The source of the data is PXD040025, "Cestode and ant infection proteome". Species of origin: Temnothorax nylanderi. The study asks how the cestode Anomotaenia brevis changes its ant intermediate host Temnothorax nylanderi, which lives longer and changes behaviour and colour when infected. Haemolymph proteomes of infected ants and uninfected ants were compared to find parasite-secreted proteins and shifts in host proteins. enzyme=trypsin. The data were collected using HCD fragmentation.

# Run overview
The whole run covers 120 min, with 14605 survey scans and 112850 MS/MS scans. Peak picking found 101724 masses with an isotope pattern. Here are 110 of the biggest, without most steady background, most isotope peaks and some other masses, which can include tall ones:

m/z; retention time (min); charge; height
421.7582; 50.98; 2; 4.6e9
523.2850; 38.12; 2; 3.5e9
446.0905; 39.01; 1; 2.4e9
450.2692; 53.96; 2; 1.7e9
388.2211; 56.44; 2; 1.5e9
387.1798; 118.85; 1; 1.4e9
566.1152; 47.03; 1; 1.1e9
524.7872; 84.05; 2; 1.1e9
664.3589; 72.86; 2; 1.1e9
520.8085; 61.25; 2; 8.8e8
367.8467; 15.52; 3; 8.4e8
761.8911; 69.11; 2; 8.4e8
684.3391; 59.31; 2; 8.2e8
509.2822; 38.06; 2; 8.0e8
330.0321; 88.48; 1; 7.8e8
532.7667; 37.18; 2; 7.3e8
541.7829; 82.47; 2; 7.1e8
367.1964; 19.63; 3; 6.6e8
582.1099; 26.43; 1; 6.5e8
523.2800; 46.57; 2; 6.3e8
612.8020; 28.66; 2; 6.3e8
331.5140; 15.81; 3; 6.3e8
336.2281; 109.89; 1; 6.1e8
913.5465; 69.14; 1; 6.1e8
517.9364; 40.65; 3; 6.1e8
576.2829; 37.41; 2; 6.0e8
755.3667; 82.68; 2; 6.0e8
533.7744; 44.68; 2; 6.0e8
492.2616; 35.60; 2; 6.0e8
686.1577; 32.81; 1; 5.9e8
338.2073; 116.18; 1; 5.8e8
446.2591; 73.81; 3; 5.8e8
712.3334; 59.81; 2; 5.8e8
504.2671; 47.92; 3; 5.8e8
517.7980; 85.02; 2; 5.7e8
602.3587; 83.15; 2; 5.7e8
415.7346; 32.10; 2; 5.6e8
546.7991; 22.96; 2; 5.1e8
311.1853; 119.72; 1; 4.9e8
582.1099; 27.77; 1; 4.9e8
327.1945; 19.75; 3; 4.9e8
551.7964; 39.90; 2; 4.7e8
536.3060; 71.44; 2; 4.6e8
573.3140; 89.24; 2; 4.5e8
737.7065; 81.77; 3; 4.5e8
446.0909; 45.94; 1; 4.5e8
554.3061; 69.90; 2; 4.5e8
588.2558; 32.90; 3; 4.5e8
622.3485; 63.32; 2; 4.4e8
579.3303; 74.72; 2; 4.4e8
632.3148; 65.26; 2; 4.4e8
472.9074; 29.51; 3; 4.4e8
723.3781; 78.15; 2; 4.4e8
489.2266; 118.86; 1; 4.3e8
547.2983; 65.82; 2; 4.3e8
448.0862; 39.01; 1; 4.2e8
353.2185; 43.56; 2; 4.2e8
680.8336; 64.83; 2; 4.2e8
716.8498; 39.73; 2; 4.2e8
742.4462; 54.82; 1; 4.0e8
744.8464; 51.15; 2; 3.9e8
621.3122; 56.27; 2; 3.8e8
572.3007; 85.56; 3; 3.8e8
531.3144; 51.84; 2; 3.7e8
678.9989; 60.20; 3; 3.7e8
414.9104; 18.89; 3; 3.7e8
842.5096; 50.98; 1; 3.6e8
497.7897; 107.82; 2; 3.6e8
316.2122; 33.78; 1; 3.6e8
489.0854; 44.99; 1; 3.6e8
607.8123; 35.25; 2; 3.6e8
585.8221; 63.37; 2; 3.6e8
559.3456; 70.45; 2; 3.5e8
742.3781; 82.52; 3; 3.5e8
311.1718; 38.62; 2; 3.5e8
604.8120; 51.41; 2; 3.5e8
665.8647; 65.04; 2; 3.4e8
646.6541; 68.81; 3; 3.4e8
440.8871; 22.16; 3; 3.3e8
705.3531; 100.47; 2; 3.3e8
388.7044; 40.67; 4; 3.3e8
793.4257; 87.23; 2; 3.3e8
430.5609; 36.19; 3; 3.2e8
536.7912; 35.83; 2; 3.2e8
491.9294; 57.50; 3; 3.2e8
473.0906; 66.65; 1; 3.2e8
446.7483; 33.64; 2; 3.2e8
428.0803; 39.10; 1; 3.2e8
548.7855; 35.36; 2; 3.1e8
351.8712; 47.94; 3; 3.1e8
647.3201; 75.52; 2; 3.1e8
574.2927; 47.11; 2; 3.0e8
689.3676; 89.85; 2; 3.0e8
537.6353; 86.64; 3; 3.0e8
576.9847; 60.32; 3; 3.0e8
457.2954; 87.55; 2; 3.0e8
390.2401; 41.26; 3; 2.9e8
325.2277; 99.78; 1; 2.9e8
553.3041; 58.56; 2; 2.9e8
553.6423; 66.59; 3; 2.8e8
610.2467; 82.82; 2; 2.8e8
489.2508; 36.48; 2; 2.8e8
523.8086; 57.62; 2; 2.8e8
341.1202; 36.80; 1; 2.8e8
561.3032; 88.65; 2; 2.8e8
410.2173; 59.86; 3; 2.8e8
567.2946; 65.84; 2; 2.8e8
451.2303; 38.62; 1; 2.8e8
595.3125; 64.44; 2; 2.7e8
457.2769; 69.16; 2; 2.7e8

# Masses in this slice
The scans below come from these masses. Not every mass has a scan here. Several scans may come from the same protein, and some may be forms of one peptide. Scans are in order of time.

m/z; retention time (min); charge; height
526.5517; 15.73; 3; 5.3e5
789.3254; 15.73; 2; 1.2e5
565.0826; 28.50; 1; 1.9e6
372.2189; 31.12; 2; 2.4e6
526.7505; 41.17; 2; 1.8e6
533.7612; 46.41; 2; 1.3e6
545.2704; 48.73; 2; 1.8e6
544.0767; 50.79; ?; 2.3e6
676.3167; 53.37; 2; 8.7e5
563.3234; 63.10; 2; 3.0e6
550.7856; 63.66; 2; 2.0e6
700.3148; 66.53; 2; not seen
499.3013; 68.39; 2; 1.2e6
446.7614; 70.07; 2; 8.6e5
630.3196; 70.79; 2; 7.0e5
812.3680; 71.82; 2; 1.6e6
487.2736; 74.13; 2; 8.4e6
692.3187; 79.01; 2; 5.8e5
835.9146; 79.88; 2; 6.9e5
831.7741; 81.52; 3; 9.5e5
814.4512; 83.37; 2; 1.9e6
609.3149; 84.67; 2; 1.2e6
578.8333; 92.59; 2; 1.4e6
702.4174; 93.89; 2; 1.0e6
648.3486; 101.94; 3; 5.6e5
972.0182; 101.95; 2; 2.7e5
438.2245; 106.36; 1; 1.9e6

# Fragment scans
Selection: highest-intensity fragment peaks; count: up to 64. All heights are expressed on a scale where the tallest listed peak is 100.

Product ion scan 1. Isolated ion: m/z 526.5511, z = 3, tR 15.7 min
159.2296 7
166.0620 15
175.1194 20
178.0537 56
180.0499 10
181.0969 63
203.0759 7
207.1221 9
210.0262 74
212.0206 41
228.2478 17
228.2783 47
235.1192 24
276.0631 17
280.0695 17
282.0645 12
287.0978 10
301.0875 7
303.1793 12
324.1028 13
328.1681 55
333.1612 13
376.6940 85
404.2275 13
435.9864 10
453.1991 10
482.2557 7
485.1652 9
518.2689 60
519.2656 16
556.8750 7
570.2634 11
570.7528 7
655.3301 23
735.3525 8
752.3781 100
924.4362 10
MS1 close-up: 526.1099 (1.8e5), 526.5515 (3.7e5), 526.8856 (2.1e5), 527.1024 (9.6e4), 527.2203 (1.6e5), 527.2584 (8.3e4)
Annotated peaks:
mz,ion
175.12,y1
303.18,y2
404.23,y3
518.27,y4
655.33,y5
328.17,y5++
752.38,y6
376.69,y6++
924.44,y8
570.26,y10++
324.10,b2
735.35,y6-NH3
235.12,PH internal
276.06,C(+57.02)D internal
287.10,NGD internal
Ranking: {"YC(+57.02)DTNGDPHNTQR": "99%"}

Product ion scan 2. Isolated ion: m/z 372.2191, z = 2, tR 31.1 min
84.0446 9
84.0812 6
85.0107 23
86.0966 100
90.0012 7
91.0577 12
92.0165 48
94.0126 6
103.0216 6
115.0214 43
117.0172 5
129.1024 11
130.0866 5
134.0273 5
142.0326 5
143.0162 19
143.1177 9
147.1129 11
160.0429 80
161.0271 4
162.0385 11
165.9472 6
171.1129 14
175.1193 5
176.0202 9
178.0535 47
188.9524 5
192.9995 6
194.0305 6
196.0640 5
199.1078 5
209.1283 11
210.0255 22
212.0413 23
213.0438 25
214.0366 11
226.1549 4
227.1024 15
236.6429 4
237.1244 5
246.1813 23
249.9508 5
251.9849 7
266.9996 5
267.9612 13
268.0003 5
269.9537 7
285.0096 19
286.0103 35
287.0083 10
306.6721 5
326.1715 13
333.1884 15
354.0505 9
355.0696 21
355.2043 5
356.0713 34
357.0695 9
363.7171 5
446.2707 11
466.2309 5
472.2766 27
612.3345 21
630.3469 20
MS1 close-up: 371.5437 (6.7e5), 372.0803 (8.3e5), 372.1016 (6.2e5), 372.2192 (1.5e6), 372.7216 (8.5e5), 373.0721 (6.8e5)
Annotated peaks:
mz,ion
147.11,y1
246.18,y2
472.28,y4
236.64,y4++
630.35,y6
171.11,b2
129.10,y1-H2O
130.09,y1-NH3
612.33,y6-H2O
306.67,y6-H2O++
143.12,a2
326.17,PEV internal
84.04,E-H2O immonium
84.08,K-NH3 immonium
86.10,L/I immonium
Ranking: {"LGTPEVK": "98%"}

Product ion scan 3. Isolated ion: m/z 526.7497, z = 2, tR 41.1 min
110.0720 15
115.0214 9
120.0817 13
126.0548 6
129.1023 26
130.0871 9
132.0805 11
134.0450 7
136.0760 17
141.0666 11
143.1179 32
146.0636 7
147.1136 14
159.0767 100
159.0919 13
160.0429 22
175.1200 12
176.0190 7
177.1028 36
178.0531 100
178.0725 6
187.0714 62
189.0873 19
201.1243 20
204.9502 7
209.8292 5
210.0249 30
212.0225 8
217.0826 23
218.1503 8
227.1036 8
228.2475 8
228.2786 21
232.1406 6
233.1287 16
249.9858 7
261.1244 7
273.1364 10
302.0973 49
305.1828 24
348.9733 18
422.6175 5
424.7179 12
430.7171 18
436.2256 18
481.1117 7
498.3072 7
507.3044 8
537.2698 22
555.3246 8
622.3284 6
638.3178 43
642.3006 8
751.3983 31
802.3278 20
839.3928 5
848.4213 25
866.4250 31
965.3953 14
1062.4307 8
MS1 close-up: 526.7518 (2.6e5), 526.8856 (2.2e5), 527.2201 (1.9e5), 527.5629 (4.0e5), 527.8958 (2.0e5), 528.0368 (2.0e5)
Annotated peaks:
mz,ion
147.11,y1
218.15,y2
305.18,y3
436.23,y4
537.27,y5
638.32,y6
751.40,y7
866.43,y8
187.07,b2
302.10,b3
129.10,y1-H2O
130.09,y1-NH3
201.12,y2-NH3
848.42,y8-H2O
424.72,y8-H2O++
159.08,a2
Ranking: {"DADLTTMSAK": "99%"}

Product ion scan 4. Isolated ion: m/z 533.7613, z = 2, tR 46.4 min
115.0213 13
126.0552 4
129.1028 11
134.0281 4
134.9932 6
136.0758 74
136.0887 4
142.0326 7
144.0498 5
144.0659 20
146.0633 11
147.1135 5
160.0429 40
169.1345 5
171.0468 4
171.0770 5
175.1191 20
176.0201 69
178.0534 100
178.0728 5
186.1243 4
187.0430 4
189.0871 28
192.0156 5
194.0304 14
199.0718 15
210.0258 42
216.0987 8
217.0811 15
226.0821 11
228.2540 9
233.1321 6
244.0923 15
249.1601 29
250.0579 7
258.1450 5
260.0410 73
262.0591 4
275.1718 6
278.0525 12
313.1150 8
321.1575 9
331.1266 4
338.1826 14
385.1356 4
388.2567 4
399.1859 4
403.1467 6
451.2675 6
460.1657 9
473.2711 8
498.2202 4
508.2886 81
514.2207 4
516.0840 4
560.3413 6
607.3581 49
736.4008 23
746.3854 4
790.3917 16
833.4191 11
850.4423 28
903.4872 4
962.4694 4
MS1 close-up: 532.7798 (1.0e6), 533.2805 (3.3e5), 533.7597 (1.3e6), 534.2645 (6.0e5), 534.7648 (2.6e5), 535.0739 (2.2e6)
Annotated peaks:
mz,ion
175.12,y1
338.18,y2
451.27,y3
508.29,y4
607.36,y5
736.40,y6
850.44,y7
217.08,b2
331.13,b3
460.17,b4
321.16,y2-NH3
833.42,y7-NH3
199.07,b2-H2O
313.12,b3-H2O
189.09,a2
136.08,Y immonium
Ranking: {"DTNEVGLYR": "99%"}

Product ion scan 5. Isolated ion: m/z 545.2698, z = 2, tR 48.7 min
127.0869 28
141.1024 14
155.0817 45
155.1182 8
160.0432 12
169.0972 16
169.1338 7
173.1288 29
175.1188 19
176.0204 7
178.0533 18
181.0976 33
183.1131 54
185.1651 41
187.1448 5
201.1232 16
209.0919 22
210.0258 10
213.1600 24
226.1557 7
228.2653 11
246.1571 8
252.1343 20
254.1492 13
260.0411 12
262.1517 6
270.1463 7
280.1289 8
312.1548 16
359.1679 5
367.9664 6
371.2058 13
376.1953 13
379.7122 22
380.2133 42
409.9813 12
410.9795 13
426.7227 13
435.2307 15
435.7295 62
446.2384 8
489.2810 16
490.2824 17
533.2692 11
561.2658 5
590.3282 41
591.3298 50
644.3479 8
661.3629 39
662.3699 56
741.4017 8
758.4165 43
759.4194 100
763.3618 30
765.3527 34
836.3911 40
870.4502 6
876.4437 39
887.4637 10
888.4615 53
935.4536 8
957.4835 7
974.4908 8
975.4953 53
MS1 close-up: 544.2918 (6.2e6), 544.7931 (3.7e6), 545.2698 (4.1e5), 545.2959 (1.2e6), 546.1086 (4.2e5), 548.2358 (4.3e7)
Annotated peaks:
mz,ion
175.12,y1
246.16,y2
446.24,y4
561.27,y5
765.35,y7
836.39,y8
935.45,y9
155.08,b2
254.15,b3
127.09,a2
226.16,a3
Ranking: {"GPVAGFDAEAR": "99%"}

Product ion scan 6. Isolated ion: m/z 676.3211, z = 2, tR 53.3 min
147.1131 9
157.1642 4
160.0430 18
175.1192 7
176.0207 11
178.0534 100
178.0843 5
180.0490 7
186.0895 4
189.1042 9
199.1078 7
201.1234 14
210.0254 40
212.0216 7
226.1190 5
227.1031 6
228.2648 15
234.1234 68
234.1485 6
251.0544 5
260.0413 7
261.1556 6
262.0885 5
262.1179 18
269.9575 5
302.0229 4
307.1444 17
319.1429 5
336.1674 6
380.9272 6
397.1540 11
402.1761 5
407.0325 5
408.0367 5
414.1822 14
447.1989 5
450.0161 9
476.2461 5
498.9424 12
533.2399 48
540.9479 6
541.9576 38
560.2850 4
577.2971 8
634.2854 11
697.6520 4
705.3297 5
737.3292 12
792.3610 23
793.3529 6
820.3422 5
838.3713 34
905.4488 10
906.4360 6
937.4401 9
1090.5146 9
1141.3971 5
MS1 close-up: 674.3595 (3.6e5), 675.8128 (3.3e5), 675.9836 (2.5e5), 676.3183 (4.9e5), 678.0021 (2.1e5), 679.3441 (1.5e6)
Annotated peaks:
mz,ion
147.11,y1
307.14,y2
533.24,y4
634.29,y5
705.33,y6
792.36,y7
905.45,y8
1090.51,y10
262.12,b2
319.14,b3
447.20,b4
560.29,b5
234.12,a2
Ranking: {"(+57.02)-GFGQLSATPEC(+57.02)K": "70%"}

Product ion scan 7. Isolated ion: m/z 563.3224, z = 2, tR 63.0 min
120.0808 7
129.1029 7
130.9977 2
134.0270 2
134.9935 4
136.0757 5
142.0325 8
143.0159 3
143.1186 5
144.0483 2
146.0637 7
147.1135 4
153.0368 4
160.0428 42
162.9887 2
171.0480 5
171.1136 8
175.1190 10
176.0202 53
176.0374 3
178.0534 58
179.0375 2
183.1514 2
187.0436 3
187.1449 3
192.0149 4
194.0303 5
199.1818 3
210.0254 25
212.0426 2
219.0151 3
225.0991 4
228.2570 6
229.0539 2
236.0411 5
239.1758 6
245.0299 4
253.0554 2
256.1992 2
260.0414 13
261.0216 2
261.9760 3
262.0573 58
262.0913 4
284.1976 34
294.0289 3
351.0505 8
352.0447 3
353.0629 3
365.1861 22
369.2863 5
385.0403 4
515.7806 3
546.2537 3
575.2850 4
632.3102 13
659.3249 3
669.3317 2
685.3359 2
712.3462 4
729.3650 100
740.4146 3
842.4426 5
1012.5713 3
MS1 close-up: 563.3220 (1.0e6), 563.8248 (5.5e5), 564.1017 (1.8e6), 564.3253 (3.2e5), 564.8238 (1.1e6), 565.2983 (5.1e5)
Annotated peaks:
mz,ion
175.12,y1
575.29,y6
632.31,y7
729.37,y8
365.19,y8++
842.44,y9
1012.57,y11
171.11,b2
284.20,b3
712.35,y8-NH3
143.12,a2
256.20,a3
Ranking: {"LGLLPGGGGTQR": "99%"}

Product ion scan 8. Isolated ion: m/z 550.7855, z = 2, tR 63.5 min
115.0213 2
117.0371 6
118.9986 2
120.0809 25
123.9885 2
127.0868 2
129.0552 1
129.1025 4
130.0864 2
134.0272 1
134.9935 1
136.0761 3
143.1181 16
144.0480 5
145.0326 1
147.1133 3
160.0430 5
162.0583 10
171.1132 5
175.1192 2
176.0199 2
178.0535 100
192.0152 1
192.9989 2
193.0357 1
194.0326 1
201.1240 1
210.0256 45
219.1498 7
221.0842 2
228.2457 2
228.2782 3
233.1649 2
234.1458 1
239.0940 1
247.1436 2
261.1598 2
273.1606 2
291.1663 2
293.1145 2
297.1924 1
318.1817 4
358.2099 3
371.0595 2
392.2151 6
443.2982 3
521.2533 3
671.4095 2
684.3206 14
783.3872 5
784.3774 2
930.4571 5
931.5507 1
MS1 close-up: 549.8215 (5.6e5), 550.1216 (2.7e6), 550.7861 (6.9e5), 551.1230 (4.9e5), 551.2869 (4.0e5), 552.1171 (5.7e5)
Annotated peaks:
mz,ion
147.11,y1
234.15,y2
291.17,y3
392.22,y4
521.25,y5
684.32,y6
783.39,y7
930.46,y8
171.11,b2
318.18,b3
129.10,y1-H2O
130.09,y1-NH3
143.12,a2
120.08,F immonium
136.08,Y immonium
Ranking: {"GIFVYETGSK": "99%"}

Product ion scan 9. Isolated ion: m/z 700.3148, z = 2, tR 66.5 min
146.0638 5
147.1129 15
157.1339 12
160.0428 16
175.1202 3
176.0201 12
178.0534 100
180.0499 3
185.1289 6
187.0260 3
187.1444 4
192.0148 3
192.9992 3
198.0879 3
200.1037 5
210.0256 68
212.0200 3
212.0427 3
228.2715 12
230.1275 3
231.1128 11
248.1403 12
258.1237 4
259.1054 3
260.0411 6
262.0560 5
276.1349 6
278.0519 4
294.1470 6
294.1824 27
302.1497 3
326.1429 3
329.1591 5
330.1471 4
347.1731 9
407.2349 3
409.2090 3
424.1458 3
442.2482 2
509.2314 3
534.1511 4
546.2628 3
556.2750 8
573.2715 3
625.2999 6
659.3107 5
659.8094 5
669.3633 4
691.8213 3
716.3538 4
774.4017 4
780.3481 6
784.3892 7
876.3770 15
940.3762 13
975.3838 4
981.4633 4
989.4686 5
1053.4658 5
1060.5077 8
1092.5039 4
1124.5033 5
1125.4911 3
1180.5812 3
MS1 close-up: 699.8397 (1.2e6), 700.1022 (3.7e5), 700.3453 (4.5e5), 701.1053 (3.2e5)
Annotated peaks:
mz,ion
147.11,y1
294.15,y2
407.23,y3
780.35,y6
940.38,y7
1053.47,y8
1124.50,y9
276.13,b2
347.17,b3
716.35,y6-CH4SO
876.38,y7-CH4SO
989.47,y8-CH4SO
1060.51,y9-CH4SO
258.12,b2-H2O
259.11,b2-NH3
329.16,b3-H2O
330.15,b3-NH3
442.25,b4-H2O
975.38,b8-H2O
248.14,a2
Ranking: {"QFAIC(+57.02)DEELM(+15.99)K": "99%"}

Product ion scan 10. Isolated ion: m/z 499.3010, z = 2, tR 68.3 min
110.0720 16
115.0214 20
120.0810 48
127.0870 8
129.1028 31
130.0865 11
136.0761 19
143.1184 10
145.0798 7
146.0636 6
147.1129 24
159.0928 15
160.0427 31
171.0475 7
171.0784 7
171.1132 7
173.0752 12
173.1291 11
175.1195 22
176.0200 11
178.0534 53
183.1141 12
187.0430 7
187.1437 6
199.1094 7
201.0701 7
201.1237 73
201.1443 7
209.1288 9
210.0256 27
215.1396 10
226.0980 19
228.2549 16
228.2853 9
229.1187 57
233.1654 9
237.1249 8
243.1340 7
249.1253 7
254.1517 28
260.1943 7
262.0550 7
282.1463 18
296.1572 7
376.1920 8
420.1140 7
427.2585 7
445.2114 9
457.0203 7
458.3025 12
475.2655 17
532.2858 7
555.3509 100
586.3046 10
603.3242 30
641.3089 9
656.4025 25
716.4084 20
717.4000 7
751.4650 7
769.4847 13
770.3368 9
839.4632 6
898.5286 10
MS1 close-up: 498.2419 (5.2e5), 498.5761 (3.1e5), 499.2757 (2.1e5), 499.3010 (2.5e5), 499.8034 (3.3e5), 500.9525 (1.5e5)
Annotated peaks:
mz,ion
147.11,y1
260.19,y2
458.30,y4
555.35,y5
656.40,y6
769.48,y7
898.53,y8
229.12,b2
129.10,y1-H2O
130.09,y1-NH3
751.47,y7-H2O
201.12,a2
Ranking: {"VELTPPTLK": "99%"}

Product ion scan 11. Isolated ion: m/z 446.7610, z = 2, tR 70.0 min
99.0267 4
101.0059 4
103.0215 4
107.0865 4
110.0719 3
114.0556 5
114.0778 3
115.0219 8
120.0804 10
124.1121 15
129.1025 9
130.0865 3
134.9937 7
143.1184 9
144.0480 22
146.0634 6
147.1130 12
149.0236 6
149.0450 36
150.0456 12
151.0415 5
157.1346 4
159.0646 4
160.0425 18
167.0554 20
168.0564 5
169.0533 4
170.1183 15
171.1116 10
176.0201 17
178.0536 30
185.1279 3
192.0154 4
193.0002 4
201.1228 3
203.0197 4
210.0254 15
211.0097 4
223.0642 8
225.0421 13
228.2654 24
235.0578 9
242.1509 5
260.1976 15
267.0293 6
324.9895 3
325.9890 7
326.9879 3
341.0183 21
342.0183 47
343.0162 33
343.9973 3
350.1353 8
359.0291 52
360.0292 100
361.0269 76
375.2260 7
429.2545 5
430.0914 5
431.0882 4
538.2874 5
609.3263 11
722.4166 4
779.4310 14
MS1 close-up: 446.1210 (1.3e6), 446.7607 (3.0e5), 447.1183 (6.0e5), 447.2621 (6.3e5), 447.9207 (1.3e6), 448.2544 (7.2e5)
Annotated peaks:
mz,ion
147.11,y1
260.20,y2
375.23,y3
538.29,y4
609.33,y5
722.42,y6
779.43,y7
171.11,b2
129.10,y1-H2O
130.09,y1-NH3
143.12,a2
Ranking: {"LGLAYDLK": "90%"}

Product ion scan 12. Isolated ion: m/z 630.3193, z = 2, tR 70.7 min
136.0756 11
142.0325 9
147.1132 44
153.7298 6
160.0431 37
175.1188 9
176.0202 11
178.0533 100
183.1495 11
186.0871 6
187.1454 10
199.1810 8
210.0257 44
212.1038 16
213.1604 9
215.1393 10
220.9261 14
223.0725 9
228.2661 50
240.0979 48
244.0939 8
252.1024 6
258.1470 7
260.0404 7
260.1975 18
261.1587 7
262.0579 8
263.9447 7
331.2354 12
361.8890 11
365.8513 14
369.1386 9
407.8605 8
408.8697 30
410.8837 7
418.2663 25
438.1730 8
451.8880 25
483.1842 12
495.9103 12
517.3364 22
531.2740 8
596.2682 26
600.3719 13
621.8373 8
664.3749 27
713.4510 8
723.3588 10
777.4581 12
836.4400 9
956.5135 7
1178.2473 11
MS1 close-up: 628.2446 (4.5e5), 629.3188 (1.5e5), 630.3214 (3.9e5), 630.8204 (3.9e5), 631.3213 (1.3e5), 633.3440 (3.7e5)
Annotated peaks: -
Ranking: no peptide assigned

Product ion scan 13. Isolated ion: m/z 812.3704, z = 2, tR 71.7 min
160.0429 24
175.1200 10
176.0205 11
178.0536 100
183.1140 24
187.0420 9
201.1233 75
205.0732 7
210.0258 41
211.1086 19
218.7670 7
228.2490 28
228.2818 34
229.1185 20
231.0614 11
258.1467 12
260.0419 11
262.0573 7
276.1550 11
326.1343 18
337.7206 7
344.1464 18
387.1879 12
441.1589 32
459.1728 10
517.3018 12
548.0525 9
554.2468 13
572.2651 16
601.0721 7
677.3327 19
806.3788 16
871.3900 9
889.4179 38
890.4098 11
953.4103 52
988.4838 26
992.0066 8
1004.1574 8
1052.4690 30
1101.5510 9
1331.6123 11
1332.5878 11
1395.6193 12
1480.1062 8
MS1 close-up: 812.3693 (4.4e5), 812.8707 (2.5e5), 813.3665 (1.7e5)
Annotated peaks:
mz,ion
276.16,y2
517.30,y4
677.33,y5
806.38,y6
953.41,y7
1052.47,y8
1395.62,y11
229.12,b2
344.15,b3
459.17,b4
572.27,b5
258.15,y2-H2O
387.19,y3-NH3
889.42,y7-CH4SO
988.48,y8-CH4SO
1331.61,y11-CH4SO
211.11,b2-H2O
326.13,b3-H2O
441.16,b4-H2O
554.25,b5-H2O
201.12,a2
231.06,DD internal
Ranking: {"EVDDLVM(+15.99)EC(+57.02)LQEK": "99%"}

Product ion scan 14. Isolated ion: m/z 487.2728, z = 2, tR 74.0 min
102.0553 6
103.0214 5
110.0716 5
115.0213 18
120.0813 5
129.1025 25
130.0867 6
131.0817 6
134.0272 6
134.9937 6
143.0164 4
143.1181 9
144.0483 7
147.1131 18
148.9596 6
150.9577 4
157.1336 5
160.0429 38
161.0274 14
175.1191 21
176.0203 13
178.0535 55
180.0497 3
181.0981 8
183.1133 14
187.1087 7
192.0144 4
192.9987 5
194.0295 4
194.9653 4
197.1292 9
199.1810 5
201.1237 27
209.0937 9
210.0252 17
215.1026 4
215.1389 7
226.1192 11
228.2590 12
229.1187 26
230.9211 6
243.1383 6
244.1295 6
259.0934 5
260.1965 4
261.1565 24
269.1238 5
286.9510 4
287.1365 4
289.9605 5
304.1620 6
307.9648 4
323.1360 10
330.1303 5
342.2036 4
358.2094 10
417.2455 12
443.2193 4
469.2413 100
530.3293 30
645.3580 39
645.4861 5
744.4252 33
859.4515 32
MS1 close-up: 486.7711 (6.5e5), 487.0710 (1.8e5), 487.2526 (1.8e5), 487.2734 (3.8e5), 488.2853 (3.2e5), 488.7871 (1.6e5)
Annotated peaks:
mz,ion
175.12,y1
304.16,y2
417.25,y3
530.33,y4
645.36,y5
744.43,y6
859.45,y7
229.12,b2
287.14,y2-NH3
201.12,a2
330.13,DVD internal
342.20,DLI internal
102.06,E immonium
Ranking: {"LDVDLIER at M+1": "99%"}

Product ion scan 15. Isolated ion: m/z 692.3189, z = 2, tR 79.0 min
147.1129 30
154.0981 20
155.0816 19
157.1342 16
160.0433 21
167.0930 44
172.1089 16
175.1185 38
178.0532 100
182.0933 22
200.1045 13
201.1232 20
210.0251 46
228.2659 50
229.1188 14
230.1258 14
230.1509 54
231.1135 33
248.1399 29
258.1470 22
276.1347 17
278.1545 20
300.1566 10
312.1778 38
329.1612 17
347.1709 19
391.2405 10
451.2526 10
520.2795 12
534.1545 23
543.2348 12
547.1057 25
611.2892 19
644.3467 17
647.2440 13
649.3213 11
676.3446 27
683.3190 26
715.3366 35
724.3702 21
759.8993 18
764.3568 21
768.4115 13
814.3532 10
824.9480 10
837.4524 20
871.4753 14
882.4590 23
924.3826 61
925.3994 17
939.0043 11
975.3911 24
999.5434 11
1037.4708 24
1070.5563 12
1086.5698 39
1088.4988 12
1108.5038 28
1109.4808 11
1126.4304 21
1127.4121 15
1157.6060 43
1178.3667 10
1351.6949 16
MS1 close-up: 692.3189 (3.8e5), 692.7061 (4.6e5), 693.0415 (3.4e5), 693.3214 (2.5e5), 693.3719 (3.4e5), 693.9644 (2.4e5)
Against scan 9, the neutral mass is about 15.99 Da lighter. The peaks in common include that scan's b2, b3 and y1. Shifted by that mass: that scan's y2 to 278.15, y3 to 391.24, y6 to 764.36, y7 to 924.38, y8 to 1037.47.
Annotated peaks:
mz,ion
147.11,y1
278.15,y2
391.24,y3
520.28,y4
649.32,y5
764.36,y6
924.38,y7
1037.47,y8
1108.50,y9
276.13,b2
347.17,b3
329.16,b3-H2O
975.39,b8-H2O
248.14,a2
683.32,precursor-H2O++
534.15,C(+57.02)DEE internal
Ranking: {"QFAIC(+57.02)DEELMK": "99%"}

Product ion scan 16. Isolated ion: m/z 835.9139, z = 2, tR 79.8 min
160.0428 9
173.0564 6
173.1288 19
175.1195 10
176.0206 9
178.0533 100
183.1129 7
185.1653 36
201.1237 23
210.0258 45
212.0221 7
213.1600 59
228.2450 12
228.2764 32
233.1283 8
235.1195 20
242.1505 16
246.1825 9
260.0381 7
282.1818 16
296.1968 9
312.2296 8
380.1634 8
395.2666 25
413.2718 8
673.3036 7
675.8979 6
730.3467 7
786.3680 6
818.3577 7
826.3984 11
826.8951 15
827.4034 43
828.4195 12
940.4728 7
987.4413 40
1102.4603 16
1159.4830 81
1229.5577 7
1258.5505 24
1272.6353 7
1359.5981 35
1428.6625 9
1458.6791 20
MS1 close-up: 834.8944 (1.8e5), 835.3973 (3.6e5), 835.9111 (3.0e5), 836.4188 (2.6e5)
Annotated peaks:
mz,ion
175.12,y1
730.35,y6
827.40,y7
987.44,y8
1102.46,y9
1159.48,y10
1258.55,y11
1359.60,y12
1458.68,y13
213.16,b2
312.23,b3
413.27,b4
395.27,b4-H2O
826.40,b8-H2O
185.17,a2
826.90,precursor-H2O++
173.06,GD internal
173.13,VT-CO internal
183.11,VT-H2O internal
201.12,VT internal
Ranking: {"IVVTVGDC(+57.02)PGFYTSR": "99%"}

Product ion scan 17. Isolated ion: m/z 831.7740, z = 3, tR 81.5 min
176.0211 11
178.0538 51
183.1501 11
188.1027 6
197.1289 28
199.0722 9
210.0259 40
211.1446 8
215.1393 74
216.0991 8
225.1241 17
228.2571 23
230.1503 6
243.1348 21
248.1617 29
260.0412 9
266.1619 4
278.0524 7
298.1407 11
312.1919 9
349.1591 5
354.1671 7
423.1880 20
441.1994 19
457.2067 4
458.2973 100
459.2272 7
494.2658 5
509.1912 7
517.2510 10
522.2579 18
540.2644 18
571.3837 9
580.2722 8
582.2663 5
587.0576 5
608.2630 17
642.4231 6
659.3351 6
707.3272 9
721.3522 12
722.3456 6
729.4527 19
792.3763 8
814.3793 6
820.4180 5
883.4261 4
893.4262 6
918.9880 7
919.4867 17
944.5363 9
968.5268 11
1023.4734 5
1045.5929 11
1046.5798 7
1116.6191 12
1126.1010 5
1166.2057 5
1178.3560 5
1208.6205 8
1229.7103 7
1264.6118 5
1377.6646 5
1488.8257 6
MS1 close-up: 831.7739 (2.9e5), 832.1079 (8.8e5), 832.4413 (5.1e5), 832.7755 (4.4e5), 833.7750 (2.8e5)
Annotated peaks:
mz,ion
248.16,y2
458.30,y4
571.38,y5
642.42,y6
729.45,y7
944.54,y9
1045.59,y10
1116.62,y11
1229.71,y12
1488.83,y14
918.99,y17++
968.53,y18++
1126.10,y21++
243.13,b2
1264.61,b11
1377.66,b12
230.15,y2-H2O
225.12,b2-H2O
354.17,b3-H2O
441.20,b4-H2O
540.26,b5-H2O
215.14,a2
183.15,IP-CO internal
188.10,TN-CO internal
197.13,VP internal
211.14,IP internal
216.10,TN internal
312.19,PIT internal
509.19,PNHC(+57.02) internal
608.26,PNHC(+57.02)V internal
721.35,PNHC(+57.02)VI internal
Ranking: {"EIESVVPNHC(+57.02)VIATNTSAIPITK": "99%"}

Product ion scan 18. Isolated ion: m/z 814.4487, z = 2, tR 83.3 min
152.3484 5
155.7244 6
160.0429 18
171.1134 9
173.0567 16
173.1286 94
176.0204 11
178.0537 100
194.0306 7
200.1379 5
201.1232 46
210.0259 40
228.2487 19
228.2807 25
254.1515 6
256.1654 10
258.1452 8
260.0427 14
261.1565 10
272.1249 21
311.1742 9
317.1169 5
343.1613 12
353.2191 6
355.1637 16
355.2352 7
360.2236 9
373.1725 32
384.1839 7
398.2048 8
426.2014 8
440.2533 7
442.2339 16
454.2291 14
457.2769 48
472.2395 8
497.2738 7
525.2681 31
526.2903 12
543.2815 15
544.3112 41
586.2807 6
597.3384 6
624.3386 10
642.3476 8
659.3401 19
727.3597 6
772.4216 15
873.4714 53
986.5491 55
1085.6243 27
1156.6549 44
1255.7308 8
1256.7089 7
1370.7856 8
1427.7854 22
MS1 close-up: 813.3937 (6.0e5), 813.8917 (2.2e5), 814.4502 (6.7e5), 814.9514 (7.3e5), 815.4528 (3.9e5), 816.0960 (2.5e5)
Annotated peaks:
mz,ion
360.22,y3
457.28,y4
544.31,y5
659.34,y6
772.42,y7
873.47,y8
986.55,y9
1085.62,y10
1156.65,y11
1255.73,y12
1427.79,y14
201.12,b2
258.15,b3
373.17,b4
472.24,b5
543.28,b6
642.35,b7
440.25,y4-NH3
355.16,b4-H2O
454.23,b5-H2O
525.27,b6-H2O
624.34,b7-H2O
173.13,a2
171.11,VA internal
173.06,GD internal
272.12,VGD internal
311.17,PNV internal
343.16,GDVA internal
398.20,SPNV internal
Ranking: {"TVGDVAVITIDSPNVK": "99%"}

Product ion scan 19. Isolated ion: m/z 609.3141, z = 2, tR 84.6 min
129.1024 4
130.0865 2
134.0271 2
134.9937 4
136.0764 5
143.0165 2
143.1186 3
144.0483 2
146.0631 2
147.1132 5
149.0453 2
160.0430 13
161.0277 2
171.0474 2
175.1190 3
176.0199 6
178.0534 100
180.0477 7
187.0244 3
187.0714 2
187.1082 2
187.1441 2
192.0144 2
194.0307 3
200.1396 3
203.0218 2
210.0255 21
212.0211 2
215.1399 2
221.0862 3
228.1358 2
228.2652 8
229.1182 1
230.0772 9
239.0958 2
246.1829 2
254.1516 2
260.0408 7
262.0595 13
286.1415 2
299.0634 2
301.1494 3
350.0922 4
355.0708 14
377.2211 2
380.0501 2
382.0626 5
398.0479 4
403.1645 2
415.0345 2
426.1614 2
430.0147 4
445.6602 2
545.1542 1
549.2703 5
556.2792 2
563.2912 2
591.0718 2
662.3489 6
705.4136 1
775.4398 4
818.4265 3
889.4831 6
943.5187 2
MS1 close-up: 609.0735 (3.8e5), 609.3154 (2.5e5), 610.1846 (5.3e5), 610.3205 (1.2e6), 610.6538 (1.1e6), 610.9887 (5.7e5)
Annotated peaks:
mz,ion
147.11,y1
246.18,y2
377.22,y3
549.27,y5
662.35,y6
775.44,y7
889.48,y8
230.08,b3
556.28,b6
129.10,y1-H2O
130.09,y1-NH3
426.16,b5-NH3
Ranking: {"GGDVNILGDMVK": "90%"}

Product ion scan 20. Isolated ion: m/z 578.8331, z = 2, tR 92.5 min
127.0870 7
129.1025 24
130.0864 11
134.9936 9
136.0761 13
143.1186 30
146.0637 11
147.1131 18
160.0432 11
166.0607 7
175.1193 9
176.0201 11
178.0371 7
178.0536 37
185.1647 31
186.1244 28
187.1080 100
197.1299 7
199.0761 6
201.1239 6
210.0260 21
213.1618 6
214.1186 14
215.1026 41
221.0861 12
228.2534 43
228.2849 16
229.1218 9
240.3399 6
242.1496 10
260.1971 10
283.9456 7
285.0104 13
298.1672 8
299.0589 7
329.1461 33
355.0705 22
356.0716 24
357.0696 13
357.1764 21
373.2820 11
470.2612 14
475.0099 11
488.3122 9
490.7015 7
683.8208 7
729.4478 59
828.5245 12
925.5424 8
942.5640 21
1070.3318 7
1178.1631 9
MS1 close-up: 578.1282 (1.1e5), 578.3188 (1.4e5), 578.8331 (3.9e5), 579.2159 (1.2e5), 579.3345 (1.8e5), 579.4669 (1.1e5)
Annotated peaks:
mz,ion
147.11,y1
260.20,y2
373.28,y3
488.31,y4
729.45,y7
828.52,y8
942.56,y9
215.10,b2
329.15,b3
129.10,y1-H2O
130.09,y1-NH3
925.54,y9-NH3
187.11,a2
242.15,GAL internal
357.18,GALD internal
Ranking: {"DVNVGALDIIK": "99%"}

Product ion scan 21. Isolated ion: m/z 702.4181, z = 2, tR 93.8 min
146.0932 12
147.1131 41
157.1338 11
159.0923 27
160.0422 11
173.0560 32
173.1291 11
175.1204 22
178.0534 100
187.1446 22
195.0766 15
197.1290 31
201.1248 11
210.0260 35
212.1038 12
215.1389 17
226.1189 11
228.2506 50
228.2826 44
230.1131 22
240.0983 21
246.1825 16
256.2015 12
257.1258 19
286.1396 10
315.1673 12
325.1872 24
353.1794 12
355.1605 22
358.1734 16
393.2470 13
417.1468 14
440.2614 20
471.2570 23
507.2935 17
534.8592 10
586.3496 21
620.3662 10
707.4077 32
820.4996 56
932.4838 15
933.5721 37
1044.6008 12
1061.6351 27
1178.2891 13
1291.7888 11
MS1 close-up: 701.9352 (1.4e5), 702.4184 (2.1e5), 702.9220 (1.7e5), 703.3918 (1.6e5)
Annotated peaks:
mz,ion
147.11,y1
246.18,y2
393.25,y3
507.29,y4
707.41,y6
820.50,y7
933.57,y8
1061.64,y9
215.14,b2
471.26,b4
1044.60,y9-NH3
586.35,y10-H2O++
197.13,b2-H2O
325.19,b3-H2O
187.14,a2
315.17,SIN internal
358.17,TQQ internal
Ranking: {"ITQQILSINFVK": "99%"}

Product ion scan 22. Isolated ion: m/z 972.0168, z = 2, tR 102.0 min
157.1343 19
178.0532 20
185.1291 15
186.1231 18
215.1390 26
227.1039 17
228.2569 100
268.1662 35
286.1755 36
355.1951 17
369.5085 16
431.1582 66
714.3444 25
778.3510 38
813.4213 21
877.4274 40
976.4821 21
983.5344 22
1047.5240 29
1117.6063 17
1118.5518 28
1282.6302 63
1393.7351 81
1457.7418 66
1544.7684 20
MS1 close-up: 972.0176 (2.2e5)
Annotated peaks:
mz,ion
778.35,y7
877.43,y8
976.48,y9
1047.52,y10
1118.55,y11
1457.74,y14
1544.77,y15
185.13,b2
286.18,b3
813.42,y8-CH4SO
1393.74,y14-CH4SO
268.17,b3-H2O
157.13,a2
215.14,IT internal
227.10,PE internal
Ranking: {"AITLSPELAAVVGAEQM(+15.99)AR": "99%"}

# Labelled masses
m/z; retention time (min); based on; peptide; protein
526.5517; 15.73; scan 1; YC(+57.02)DTNGDPHNTQR; Acyl-CoA Delta(11) desaturase (A0A4S2KYE4)
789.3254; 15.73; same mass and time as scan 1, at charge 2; YC(+57.02)DTNGDPHNTQR; Acyl-CoA Delta(11) desaturase (A0A4S2KYE4)
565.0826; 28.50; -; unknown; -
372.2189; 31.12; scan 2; LGTPEVK; Trifunctional enzyme subunit alpha, mitochondrial (A0A6J1QY51)
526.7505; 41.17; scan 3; DADLTTMSAK; Upstream activation factor subunit spp27-like (A0A6J1QZ12)
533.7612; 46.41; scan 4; DTNEVGLYR; Trifunctional enzyme subunit alpha, mitochondrial (A0A6J1QY51)
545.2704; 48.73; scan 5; GPVAGFDAEAR; Trifunctional enzyme subunit alpha, mitochondrial (A0A6J1QY51)
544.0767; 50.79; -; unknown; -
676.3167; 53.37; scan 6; (+57.02)-GFGQLSATPEC(+57.02)K (uncertain); Trifunctional enzyme subunit alpha, mitochondrial (A0A6J1QY51), if the peptide is right
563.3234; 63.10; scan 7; LGLLPGGGGTQR; Trifunctional enzyme subunit alpha, mitochondrial (A0A6J1QY51)
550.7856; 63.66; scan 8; GIFVYETGSK; Trifunctional enzyme subunit alpha, mitochondrial (A0A6J1QY51)
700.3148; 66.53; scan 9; QFAIC(+57.02)DEELM(+15.99)K; Upstream activation factor subunit spp27-like (A0A6J1QZ12)
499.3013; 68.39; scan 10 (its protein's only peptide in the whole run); VELTPPTLK; ditrans,polycis-polyprenyl diphosphate synthase [(2E,6E)-farnesyldiphosphate specific] (A0A4S2KL39) (rests on one peptide)
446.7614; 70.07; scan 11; LGLAYDLK; Acyl-CoA Delta(11) desaturase (A0A4S2KYE4)
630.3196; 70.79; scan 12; unknown; -
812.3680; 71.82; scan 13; EVDDLVM(+15.99)EC(+57.02)LQEK; Upstream activation factor subunit spp27-like (A0A6J1QZ12)
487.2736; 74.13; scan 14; LDVDLIER at M+1; Upstream activation factor subunit spp27-like (A0A6J1QZ12)
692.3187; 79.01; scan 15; QFAIC(+57.02)DEELMK; Upstream activation factor subunit spp27-like (A0A6J1QZ12)
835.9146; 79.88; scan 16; IVVTVGDC(+57.02)PGFYTSR; Trifunctional enzyme subunit alpha, mitochondrial (A0A6J1QY51)
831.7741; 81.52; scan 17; EIESVVPNHC(+57.02)VIATNTSAIPITK; Trifunctional enzyme subunit alpha, mitochondrial (A0A6J1QY51)
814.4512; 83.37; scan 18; TVGDVAVITIDSPNVK; Trifunctional enzyme subunit alpha, mitochondrial (A0A6J1QY51)
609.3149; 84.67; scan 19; GGDVNILGDMVK; Trifunctional enzyme subunit alpha, mitochondrial (A0A6J1QY51)
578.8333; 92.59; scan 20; DVNVGALDIIK; Trifunctional enzyme subunit alpha, mitochondrial (A0A6J1QY51)
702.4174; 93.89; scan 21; ITQQILSINFVK; Trifunctional enzyme subunit alpha, mitochondrial (A0A6J1QY51)
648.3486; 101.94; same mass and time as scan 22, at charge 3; AITLSPELAAVVGAEQM(+15.99)AR; Upstream activation factor subunit spp27-like (A0A6J1QZ12)
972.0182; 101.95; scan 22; AITLSPELAAVVGAEQM(+15.99)AR; Upstream activation factor subunit spp27-like (A0A6J1QZ12)
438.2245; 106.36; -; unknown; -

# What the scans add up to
- Scans 1 and 11: 2 peptides of Acyl-CoA Delta(11) desaturase (DBV15_01581, A0A4S2KYE4, Temnothorax longispinosus). These scans cover residues 947-959 and 1115-1122 of its 1570 residues.
- Scans 2, 4, 5, 7, 8, 16, 17, 18, 19, 20 and 21: 11 peptides of Trifunctional enzyme subunit alpha, mitochondrial (LOC112463390, A0A6J1QY51, Temnothorax curvispinosus). These scans cover residues 46-61, 170-188, 270-281, 317-327, 393-401, 463-485, 537-551, 615-626, 637-646 and 649-659 of its 765 residues. Scan 6 may belong here too.
- Scans 3, 9, 13, 14, 15 and 22: 5 peptides of Upstream activation factor subunit spp27-like (LOC112464664, A0A6J1QZ12, Temnothorax curvispinosus). These scans cover residues 19-28, 38-45, 48-60, 189-207 and 230-240 of its 262 residues.